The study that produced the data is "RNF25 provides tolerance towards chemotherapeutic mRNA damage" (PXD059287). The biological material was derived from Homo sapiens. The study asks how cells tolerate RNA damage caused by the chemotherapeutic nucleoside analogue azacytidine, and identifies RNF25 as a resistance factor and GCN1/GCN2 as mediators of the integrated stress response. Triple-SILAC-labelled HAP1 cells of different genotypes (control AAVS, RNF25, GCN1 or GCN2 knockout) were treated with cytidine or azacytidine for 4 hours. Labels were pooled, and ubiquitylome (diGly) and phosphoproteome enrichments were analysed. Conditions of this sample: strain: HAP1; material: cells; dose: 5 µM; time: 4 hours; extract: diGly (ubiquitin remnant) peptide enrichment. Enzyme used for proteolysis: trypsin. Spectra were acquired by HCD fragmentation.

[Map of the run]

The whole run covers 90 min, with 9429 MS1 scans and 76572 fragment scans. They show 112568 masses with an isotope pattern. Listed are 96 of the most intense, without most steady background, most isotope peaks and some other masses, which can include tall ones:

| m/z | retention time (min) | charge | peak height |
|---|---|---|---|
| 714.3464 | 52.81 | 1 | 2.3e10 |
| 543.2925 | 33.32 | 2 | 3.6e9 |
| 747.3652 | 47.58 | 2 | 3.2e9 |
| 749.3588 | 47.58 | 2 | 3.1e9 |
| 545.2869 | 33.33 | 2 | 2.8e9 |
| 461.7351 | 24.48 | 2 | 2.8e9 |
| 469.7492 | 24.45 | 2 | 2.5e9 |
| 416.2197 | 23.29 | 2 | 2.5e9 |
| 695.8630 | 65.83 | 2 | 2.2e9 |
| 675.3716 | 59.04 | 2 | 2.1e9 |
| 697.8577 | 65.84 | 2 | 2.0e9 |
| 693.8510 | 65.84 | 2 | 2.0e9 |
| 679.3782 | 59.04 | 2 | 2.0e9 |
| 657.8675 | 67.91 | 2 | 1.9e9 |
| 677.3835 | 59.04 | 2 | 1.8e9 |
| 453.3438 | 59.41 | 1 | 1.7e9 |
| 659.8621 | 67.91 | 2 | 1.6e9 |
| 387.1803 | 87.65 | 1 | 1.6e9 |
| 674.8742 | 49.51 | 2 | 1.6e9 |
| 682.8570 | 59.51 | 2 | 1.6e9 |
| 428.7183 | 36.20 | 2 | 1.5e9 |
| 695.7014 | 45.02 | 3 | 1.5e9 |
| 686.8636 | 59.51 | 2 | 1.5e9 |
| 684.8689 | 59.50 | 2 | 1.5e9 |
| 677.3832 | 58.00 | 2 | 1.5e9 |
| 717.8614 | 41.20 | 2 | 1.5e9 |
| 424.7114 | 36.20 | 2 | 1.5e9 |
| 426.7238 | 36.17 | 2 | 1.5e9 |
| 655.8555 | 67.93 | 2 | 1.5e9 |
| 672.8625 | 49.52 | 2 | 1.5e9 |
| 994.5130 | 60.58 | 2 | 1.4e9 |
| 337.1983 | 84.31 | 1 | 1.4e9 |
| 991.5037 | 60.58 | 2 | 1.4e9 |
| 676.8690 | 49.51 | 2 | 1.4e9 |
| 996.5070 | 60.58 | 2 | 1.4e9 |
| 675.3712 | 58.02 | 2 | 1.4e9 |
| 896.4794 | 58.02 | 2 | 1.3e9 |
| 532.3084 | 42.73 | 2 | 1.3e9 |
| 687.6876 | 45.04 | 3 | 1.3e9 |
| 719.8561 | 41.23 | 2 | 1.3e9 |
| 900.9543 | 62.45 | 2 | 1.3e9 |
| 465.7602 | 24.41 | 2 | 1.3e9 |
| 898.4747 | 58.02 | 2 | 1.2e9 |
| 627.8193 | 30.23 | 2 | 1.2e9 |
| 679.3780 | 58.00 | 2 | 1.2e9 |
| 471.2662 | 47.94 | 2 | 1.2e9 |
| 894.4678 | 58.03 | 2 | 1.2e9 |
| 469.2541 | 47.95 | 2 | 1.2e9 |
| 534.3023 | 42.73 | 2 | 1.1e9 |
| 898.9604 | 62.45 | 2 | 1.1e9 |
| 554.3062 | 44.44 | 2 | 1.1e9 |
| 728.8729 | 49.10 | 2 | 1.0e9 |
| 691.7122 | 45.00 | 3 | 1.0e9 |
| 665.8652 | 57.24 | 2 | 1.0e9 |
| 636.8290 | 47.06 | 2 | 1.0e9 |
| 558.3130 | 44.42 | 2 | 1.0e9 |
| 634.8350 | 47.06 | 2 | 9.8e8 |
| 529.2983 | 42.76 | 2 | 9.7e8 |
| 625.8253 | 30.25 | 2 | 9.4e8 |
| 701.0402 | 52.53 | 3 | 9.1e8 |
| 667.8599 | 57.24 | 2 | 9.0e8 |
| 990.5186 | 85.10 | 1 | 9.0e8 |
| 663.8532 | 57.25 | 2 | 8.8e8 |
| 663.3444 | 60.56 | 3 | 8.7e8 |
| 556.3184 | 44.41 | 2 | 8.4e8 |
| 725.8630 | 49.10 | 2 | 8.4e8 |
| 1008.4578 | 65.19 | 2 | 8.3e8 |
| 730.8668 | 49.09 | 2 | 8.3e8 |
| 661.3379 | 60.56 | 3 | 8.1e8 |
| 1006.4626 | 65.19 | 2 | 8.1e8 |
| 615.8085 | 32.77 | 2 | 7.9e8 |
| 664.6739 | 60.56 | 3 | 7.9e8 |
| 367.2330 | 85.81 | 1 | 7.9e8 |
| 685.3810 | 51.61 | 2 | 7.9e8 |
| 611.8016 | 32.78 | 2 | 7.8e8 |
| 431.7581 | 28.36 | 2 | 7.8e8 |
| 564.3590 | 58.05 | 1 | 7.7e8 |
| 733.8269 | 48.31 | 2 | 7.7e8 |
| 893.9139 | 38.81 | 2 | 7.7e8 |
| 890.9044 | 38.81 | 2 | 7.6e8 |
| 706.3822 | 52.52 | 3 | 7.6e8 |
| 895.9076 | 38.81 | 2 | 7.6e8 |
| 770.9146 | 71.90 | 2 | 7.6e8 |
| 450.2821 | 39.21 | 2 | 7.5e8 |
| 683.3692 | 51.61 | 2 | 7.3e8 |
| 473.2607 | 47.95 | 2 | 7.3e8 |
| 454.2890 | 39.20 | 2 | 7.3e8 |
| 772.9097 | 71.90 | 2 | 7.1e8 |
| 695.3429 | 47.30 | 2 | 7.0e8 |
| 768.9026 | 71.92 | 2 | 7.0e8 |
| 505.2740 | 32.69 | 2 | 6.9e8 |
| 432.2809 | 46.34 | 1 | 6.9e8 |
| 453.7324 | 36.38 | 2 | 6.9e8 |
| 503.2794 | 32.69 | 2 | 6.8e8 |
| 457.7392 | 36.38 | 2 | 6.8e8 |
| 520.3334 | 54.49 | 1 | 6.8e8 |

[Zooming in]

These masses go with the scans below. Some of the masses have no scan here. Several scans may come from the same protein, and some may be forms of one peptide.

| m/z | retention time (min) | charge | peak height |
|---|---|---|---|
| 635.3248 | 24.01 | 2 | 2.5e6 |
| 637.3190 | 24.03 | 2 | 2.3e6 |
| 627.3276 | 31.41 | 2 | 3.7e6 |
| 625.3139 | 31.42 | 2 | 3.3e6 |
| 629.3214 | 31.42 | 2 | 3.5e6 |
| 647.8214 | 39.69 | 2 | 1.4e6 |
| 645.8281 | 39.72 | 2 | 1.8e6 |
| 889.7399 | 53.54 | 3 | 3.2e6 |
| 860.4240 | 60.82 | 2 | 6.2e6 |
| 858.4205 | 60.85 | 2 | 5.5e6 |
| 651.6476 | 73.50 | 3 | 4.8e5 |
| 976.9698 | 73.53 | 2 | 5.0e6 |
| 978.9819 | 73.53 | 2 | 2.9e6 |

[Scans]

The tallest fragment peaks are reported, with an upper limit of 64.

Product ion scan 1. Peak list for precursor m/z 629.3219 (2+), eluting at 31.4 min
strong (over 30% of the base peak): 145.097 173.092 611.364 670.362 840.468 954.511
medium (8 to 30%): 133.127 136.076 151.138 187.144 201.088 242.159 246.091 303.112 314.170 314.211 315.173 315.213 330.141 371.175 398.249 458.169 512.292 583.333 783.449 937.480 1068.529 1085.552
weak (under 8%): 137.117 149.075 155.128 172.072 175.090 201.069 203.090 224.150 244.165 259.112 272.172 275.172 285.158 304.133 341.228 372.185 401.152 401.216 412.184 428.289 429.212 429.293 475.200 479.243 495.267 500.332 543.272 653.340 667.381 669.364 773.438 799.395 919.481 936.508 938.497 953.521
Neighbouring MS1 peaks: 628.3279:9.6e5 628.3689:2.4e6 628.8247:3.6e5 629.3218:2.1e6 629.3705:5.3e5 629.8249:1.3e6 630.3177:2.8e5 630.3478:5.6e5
Fragment matches: 670.362 (y7), 173.092 (b2), 145.097 (a2), 954.511 (y10), 840.468 (y9), 242.159 (y2), 1085.552 (y11), 246.091 (internal MN), 783.449 (y8), 583.333 (y6), 512.292 (y5), 398.249 (y4), 937.480 (y10-NH3), 303.112 (internal MNG), 1068.529 (y11-NH3), 330.141 (internal SANG), 458.169 (b5-NH3), 304.133 (b3), 172.072 (internal NG), 155.128 (y1), 137.117 (y1-H2O), 341.228 (y3), 224.150 (y2-H2O), 936.508 (y10-H2O), 401.152 (b4-NH3), 653.340 (y7-NH3), 285.158 (internal NGI), 495.267 (y5-NH3), 475.200 (b5)
Peptide call: TAMNGISANGVSK(+8.01) (very high)
Protein: Very long chain fatty acid elongase 4 (ELOVL4, Q9GZR5)

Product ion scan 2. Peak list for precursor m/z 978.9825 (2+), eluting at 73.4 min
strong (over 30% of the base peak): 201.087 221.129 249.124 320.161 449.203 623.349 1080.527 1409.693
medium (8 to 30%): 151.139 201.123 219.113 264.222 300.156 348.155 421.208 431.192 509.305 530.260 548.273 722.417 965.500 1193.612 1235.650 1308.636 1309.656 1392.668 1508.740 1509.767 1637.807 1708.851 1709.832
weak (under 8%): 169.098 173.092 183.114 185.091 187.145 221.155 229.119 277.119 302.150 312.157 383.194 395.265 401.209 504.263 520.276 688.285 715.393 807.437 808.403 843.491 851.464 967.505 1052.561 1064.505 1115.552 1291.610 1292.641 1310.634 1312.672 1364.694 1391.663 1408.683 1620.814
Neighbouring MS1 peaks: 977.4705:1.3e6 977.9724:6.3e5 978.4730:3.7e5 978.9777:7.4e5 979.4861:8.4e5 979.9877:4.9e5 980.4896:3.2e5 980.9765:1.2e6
Fragment matches: 221.129 (a2), 249.124 (b2), 1409.693 (y12), 449.203 (b4), 320.161 (b3), 1080.527 (y9), 201.087 (internal AE), 623.349 (y5), 1308.636 (y11), 965.500 (y8), 1193.612 (y10), 1508.740 (y13), 300.156 (internal AEV), 722.417 (y6), 201.123 (internal VT), 421.208 (a4), 264.222 (y2), 1708.851 (y15), 509.305 (y4), 431.192 (b4-H2O), 530.260 (b5-H2O), 219.113 (internal FA), 1637.807 (y14), 548.273 (b5), 1392.668 (y12-NH3), 151.139 (y1), 348.155 (internal FAE), 520.276 (a5), 851.464 (y7), 229.119 (internal EV), 173.092 (internal AE-CO), 183.114 (internal VT-H2O), 1391.663 (y12-H2O), 395.265 (y3), 302.150 (b3-H2O), 1291.610 (y11-NH3)
Peptide call: TFAEVTDLDNEVNNMLK(+4.03) (very high)
Protein: Laminin subunit gamma-1 (LAMC1, P11047)

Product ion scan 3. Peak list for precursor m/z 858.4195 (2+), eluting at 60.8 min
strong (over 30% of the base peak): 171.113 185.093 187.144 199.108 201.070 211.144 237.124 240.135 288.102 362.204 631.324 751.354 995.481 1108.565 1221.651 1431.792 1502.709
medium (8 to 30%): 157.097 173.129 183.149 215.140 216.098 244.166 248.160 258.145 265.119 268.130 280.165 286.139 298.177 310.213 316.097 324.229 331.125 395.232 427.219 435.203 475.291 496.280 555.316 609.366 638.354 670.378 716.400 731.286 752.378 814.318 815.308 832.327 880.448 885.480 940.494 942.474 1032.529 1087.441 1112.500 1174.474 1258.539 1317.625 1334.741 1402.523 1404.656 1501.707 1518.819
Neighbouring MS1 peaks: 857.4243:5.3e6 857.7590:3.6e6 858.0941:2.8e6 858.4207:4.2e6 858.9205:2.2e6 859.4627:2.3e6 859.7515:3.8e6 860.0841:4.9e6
Fragment matches: 187.144 (a2), 751.354 (y13^2), 1502.709 (y13 isotope), 1501.707 (y13), 670.378 (y6), 244.166 (y2), 555.316 (y5-H2O), 1404.656 (y12), 215.140 (b2), 1317.625 (y11), 1032.529 (y9), 885.480 (y8)
Peptide call: TLPSGC[+125.0477]FNTPSIEKP (high)
Protein: Laminin subunit gamma-1 (LAMC1, P11047)
Probable co-eluting peptide: TPSPLILDQNYINTK, charge 2, m/z 858.96; its peaks: 199.108 (b2), 248.160 (y2), 286.139 (b3), 362.204 (y3), 475.291 (y4), 496.280 (b5), 609.366 (b6), 638.354 (y5), 880.448 (y7), 995.481 (y8), 1108.565 (y9), 1221.651 (y10), 1334.741 (y11), 1431.792 (y12), 1518.819 (y13)

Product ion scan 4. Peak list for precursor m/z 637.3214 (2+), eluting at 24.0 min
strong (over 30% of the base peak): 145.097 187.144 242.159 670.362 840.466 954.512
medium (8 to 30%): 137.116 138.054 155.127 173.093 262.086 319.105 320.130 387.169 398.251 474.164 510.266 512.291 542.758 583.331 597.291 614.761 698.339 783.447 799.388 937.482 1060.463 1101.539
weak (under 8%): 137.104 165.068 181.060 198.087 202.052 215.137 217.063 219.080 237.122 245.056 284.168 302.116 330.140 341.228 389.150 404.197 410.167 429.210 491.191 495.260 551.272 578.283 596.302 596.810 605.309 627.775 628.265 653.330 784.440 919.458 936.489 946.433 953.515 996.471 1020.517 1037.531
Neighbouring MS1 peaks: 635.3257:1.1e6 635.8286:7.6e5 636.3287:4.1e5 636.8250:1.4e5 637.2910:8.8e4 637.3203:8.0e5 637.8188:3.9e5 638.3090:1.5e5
Compared with scan 1, the neutral mass is about 16.00 Da heavier. Shared peaks include that scan's y3, y4, y5, y6, y7, y8, y9 and y10. Moved by the same mass: scan 1's b3 to 320.130, b5 to 491.191, y11 to 1101.539.
Fragment matches: 670.362 (y7), 954.512 (y10), 840.466 (y9), 242.159 (y2), 145.097 (a2), 173.093 (b2), 262.086 (internal M(+15.99)N), 783.447 (y8), 583.331 (y6), 512.291 (y5), 937.482 (y10-NH3), 320.130 (b3), 398.251 (y4), 155.127 (y1), 137.116 (y1-H2O), 542.758 (y11-NH3^2), 319.105 (internal M(+15.99)NG), 474.164 (b5-NH3), 1101.539 (y11), 491.191 (b5), 495.260 (y5-NH3), 653.330 (y7-NH3), 936.489 (y10-H2O), 330.140 (internal SANG), 219.080 (internal AM(+15.99)), 551.272 (y11^2), 302.116 (b3-H2O), 341.228 (y3), 578.283 (y12-NH3^2)
Peptide call: TAM(+15.99)NGISANGVSK(+8.01) (very high)
Protein: Very long chain fatty acid elongase 4 (ELOVL4, Q9GZR5)

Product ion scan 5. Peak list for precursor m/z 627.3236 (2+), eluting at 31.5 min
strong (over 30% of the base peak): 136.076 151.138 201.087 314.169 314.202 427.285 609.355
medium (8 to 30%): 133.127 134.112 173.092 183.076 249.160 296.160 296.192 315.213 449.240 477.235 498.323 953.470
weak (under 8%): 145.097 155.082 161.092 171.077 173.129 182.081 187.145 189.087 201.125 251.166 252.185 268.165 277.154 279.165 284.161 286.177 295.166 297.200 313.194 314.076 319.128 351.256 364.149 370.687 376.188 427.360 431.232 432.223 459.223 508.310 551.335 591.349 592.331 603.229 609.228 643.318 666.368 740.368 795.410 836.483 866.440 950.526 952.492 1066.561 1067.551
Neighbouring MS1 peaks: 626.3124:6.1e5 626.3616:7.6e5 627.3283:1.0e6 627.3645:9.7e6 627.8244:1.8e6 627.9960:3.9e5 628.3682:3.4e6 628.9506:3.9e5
Fragment matches: 151.138 (y1), 133.127 (y1-H2O), 173.092 (b2), 134.112 (y1-NH3), 666.368 (y7), 145.097 (a2), 950.526 (y10), 155.082 (b2-H2O), 836.483 (y9), 508.310 (y5)
Peptide call: TAMNGISANGVSK(+4.03) (low)
Protein: Very long chain fatty acid elongase 4 (ELOVL4, Q9GZR5), if the peptide is right

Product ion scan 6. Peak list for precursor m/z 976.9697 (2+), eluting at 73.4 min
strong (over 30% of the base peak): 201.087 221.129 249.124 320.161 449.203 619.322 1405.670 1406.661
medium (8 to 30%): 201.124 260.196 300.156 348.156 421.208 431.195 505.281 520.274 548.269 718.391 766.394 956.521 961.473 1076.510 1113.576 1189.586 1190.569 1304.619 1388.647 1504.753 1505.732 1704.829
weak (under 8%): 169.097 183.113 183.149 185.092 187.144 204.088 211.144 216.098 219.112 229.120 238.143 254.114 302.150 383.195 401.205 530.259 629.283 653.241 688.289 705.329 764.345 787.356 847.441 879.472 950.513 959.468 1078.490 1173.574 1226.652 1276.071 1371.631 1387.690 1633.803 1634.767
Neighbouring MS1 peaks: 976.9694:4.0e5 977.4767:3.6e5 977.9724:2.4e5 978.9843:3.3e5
Compared with scan 2, this peptide measures about 4.03 Da lighter. The peaks in common include scan 2's b2, b3, b4 and b5. Moved by the same mass: scan 2's y2 to 260.196, y4 to 505.281, y5 to 619.322, y6 to 718.391, y7 to 847.441.
Fragment matches: 221.129 (a2), 249.124 (b2), 1405.670 (y12), 320.161 (b3), 449.203 (b4), 201.087 (internal AE), 619.322 (y5), 1304.619 (y11), 1076.510 (y9), 1189.586 (y10), 1504.753 (y13), 961.473 (y8), 718.391 (y6), 300.156 (internal AEV), 431.195 (b4-H2O), 201.124 (internal VT), 505.281 (y4), 421.208 (a4), 260.196 (y2), 1704.829 (y15), 348.156 (internal FAE), 1388.647 (y12-NH3), 520.274 (a5), 548.269 (b5), 1633.803 (y14), 183.113 (internal VT-H2O), 229.120 (internal EV), 401.205 (internal AEVT), 219.112 (internal FA), 530.259 (b5-H2O), 847.441 (y7), 302.150 (b3-H2O), 764.345 (b7)
Peptide call: TFAEVTDLDNEVNNMLK (very high)
Protein: Laminin subunit gamma-1 (LAMC1, P11047)

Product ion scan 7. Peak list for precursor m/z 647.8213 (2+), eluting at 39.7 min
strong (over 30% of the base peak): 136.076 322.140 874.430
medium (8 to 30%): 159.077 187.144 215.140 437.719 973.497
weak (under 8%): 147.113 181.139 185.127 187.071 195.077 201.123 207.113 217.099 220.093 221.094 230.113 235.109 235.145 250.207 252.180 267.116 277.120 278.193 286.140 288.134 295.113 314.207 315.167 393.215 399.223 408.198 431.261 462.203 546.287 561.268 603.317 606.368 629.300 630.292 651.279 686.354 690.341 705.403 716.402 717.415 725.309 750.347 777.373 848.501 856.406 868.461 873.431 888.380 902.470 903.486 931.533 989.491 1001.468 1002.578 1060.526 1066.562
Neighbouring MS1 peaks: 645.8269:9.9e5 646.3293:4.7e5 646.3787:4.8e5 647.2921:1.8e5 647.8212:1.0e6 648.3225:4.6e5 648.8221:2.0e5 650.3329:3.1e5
Fragment matches: 874.430 (y7), 136.076 (imm Y), 322.140 (b3), 437.719 (y7^2), 973.497 (y8), 159.077 (b2), 777.373 (y6), 185.127 (y1), 690.341 (y5), 221.094 (internal GY), 561.268 (internal PSNYV)
Peptide call: TGYVPSNYVER(+10.01) (very high)
Protein: Cytoplasmic protein NCK2 (NCK2, O43639)

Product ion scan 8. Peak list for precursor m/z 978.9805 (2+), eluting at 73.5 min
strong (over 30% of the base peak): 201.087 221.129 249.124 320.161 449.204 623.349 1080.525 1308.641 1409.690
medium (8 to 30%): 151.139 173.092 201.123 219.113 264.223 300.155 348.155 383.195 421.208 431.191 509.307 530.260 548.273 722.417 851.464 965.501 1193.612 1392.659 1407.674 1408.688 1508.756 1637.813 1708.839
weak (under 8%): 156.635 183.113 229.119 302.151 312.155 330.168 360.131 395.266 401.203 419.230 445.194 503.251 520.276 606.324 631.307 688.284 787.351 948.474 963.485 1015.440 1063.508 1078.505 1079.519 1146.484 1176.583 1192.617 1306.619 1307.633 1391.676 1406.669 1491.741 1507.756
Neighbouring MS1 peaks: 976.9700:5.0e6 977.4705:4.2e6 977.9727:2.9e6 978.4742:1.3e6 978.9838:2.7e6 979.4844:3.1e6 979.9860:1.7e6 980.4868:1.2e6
Same precursor as scan 2 and at about the same time. The peaks in common include scan 2's y8, y9, y10, y11, y12, y13, y14 and y15.
Fragment matches: 221.129 (a2), 1409.690 (y12), 249.124 (b2), 320.161 (b3), 449.204 (b4), 201.087 (internal AE), 1080.525 (y9), 1308.641 (y11), 623.349 (y5), 1508.756 (y13), 1193.612 (y10), 965.501 (y8), 300.155 (internal AEV), 421.208 (a4), 722.417 (y6), 1708.839 (y15), 348.155 (internal FAE), 201.123 (internal VT), 1637.813 (y14), 431.191 (b4-H2O), 1392.659 (y12-NH3), 548.273 (b5), 219.113 (internal FA), 509.307 (y4), 530.260 (b5-H2O), 851.464 (y7), 173.092 (internal AE-CO), 264.223 (y2), 151.139 (y1), 1391.676 (y12-H2O), 520.276 (a5), 183.113 (internal VT-H2O), 312.155 (internal EVT-H2O), 229.119 (internal EV), 330.168 (internal EVT), 302.151 (b3-H2O), 1063.508 (y9-NH3), 445.194 (internal EVTD), 631.307 (b6-H2O), 401.203 (internal AEVT), 395.266 (y3), 606.324 (y5-NH3), 1491.741 (y13-NH3), 1176.583 (y10-NH3), 948.474 (y8-NH3)
Peptide call: TFAEVTDLDNEVNNMLK(+4.03) (very high)
Protein: Laminin subunit gamma-1 (LAMC1, P11047)

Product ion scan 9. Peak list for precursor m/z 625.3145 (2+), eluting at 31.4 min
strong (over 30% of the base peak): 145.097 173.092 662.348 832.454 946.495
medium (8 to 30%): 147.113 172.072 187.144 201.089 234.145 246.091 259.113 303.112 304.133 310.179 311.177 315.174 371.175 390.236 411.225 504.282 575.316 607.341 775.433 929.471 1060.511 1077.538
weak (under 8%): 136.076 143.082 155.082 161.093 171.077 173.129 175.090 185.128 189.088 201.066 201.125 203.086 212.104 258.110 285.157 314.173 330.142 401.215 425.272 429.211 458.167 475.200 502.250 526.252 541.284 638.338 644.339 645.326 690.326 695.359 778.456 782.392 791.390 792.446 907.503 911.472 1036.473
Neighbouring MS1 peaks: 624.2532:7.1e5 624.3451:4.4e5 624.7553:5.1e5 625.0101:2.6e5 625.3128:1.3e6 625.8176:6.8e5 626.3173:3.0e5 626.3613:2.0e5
Compared with scan 1, this peptide measures about 8.01 Da lighter. The peaks in common include scan 1's b2, b3 and b5. Shifted by that mass: scan 1's y1 to 147.113, y2 to 234.145, y4 to 390.236, y5 to 504.282, y6 to 575.316.
Fragment matches: 662.348 (y7), 145.097 (a2), 173.092 (b2), 832.454 (y9), 946.495 (y10), 1077.538 (y11), 234.145 (y2), 775.433 (y8), 575.316 (y6), 303.112 (internal MNG), 246.091 (internal MN), 929.471 (y10-NH3), 504.282 (y5), 1060.511 (y11-NH3), 147.113 (y1), 390.236 (y4), 172.072 (internal NG), 304.133 (b3), 285.157 (internal NGI), 458.167 (b5-NH3), 175.090 (internal AM-CO), 155.082 (b2-H2O), 201.125 (internal IS), 173.129 (internal IS-CO), 475.200 (b5), 330.142 (internal SANG), 644.339 (y7-H2O), 203.086 (internal AM), 645.326 (y7-NH3)
Peptide call: TAMNGISANGVSK (very high)
Protein: Very long chain fatty acid elongase 4 (ELOVL4, Q9GZR5)

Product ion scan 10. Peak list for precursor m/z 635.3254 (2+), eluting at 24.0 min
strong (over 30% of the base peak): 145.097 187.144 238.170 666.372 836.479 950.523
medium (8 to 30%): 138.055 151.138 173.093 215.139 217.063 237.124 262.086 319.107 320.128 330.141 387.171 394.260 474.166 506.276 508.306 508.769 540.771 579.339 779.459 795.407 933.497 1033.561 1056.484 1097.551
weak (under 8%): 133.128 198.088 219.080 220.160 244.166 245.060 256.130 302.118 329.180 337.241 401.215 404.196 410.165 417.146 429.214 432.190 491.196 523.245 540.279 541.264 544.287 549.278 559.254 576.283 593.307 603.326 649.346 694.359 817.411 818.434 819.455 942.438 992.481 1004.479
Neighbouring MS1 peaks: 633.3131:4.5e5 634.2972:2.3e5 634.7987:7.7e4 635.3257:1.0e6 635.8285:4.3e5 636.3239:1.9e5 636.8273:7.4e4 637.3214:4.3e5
Against scan 4, this peptide measures about 3.99 Da lighter. The peaks in common include that scan's b2, b3 and b5. Shifted by that mass: scan 4's y1 to 151.138, y2 to 238.170, y3 to 337.241, y4 to 394.260, y5 to 508.306.
Fragment matches: 666.372 (y7), 950.523 (y10), 836.479 (y9), 145.097 (a2), 238.170 (y2), 173.093 (b2), 262.086 (internal M(+15.99)N), 779.459 (y8), 579.339 (y6), 508.306 (y5), 320.128 (b3), 394.260 (y4), 933.497 (y10-NH3), 474.166 (b5-NH3), 151.138 (y1), 319.107 (internal M(+15.99)NG), 1097.551 (y11), 1033.561 (y11-CH4SO), 540.771 (y11-NH3^2), 330.141 (internal SANG), 133.128 (y1-H2O), 220.160 (y2-H2O), 603.326 (prec-CH4SO^2), 540.279 (y11-H2O^2), 256.130 (b3-CH4SO), 576.283 (y12-NH3^2), 491.196 (b5), 219.080 (internal AM(+15.99)), 549.278 (y11^2), 337.241 (y3), 649.346 (y7-NH3), 302.118 (b3-H2O), 417.146 (b4-NH3), 432.190 (internal M(+15.99)NGI), 329.180 (internal GISA), 819.455 (y9-NH3)
Peptide call: TAM(+15.99)NGISANGVSK(+4.03) (very high)
Protein: Very long chain fatty acid elongase 4 (ELOVL4, Q9GZR5)

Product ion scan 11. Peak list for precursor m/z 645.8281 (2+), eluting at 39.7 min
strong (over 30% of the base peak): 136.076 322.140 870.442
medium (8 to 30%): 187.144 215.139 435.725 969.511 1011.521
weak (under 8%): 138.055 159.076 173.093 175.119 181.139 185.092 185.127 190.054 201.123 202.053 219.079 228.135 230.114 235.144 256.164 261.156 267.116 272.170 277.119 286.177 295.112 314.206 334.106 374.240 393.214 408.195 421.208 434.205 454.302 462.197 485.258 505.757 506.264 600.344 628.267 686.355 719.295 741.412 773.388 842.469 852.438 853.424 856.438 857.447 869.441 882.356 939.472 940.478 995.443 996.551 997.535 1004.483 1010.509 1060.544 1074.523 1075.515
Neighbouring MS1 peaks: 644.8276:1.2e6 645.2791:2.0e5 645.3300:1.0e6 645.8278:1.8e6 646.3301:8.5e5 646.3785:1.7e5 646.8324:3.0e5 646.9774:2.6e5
Compared with scan 7, this peptide measures about 3.99 Da lighter. Recurring here: that scan's b2 and b3. Moved by the same mass, divided by the ion's charge: that scan's y1 to 181.139, y5 to 686.355, y6 to 773.388, y7 to 870.442, y7^2 to 435.725.
Fragment matches: 870.442 (y7), 136.076 (imm Y), 322.140 (b3), 435.725 (y7^2), 969.511 (y8), 773.388 (y6), 181.139 (y1), 159.076 (b2), 393.214 (a4), 852.438 (y7-H2O), 462.197 (internal PSNY), 686.355 (y5), 421.208 (b4), 185.092 (internal PS), 485.258 (y8^2)
Peptide call: TGYVPSNYVER(+6.02) (very high)
Protein: Cytoplasmic protein NCK2 (NCK2, O43639)

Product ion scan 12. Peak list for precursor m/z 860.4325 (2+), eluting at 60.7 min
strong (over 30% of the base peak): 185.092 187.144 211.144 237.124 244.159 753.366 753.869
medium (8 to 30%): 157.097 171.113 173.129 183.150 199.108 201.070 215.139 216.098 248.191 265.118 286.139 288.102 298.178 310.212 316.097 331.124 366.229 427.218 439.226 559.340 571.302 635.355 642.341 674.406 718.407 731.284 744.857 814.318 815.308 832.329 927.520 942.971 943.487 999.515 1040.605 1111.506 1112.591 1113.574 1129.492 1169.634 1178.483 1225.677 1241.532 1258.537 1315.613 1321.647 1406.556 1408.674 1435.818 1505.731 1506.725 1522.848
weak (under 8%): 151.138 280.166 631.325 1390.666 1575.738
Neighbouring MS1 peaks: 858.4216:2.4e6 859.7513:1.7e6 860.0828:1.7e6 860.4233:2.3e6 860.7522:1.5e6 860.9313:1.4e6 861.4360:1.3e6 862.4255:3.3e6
Compared with scan 3, the neutral mass is about 4.03 Da heavier. Shared peaks include that scan's b2. Moved by the same mass: scan 3's y2 to 248.191, y6 to 674.406, y11 to 1321.647, y12 to 1408.674, y13 to 1505.731.
Fragment matches: 187.144 (a2), 753.869 (y13^2 isotope), 753.366 (y13^2), 1506.725 (y13 isotope), 1505.731 (y13), 559.340 (y5-H2O), 248.191 (y2), 674.406 (y6), 427.218 (internal PSIE), 215.139 (b2), 1408.674 (y12), 1321.647 (y11), 298.178 (internal LPS), 286.139 (internal TPS), 731.284 (internal PSGC[+125.0477]FN), 744.857 (y13-NH3^2), 1390.666 (y12-H2O), 280.166 (internal LPS-H2O)
Peptide call: TLPSGC[+125.0477]FNTPSIEK[+4.0251]P (moderate)
Protein: Laminin subunit gamma-1 (LAMC1, P11047), if the peptide is right

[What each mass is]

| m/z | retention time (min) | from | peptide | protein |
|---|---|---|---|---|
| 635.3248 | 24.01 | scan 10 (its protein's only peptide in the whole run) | TAM(+15.99)NGISANGVSK(+4.03) | ELOVL4 (rests on one peptide) |
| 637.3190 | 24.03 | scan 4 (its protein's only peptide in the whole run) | TAM(+15.99)NGISANGVSK(+8.01) | ELOVL4 (rests on one peptide) |
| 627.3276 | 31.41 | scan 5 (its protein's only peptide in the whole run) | TAMNGISANGVSK(+4.03) (only a guess) | ELOVL4, if the peptide is right (rests on one peptide) |
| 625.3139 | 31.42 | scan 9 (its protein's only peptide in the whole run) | TAMNGISANGVSK | ELOVL4 (rests on one peptide) |
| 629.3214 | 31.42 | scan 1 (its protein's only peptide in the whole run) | TAMNGISANGVSK(+8.01) | ELOVL4 (rests on one peptide) |
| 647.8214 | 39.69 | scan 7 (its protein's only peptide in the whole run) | TGYVPSNYVER(+10.01) | NCK2 (rests on one peptide) |
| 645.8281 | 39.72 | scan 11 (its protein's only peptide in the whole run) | TGYVPSNYVER(+6.02) | NCK2 (rests on one peptide) |
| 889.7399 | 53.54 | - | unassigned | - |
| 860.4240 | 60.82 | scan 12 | TLPSGC[+125.0477]FNTPSIEK[+4.0251]P (uncertain) | LAMC1, if the peptide is right |
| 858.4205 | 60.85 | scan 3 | TLPSGC[+125.0477]FNTPSIEKP | LAMC1 |
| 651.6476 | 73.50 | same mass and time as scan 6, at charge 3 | TFAEVTDLDNEVNNMLK | LAMC1 |
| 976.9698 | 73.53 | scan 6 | TFAEVTDLDNEVNNMLK | LAMC1 |
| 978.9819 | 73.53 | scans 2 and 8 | TFAEVTDLDNEVNNMLK(+4.03) | LAMC1 |

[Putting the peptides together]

- Scans 2, 3, 6 and 8: 2 peptides of Laminin subunit gamma-1 (LAMC1, P11047). These scans cover residues 1450-1466 and 1595-1609 of its 1609 residues. Scan 12 may belong here too.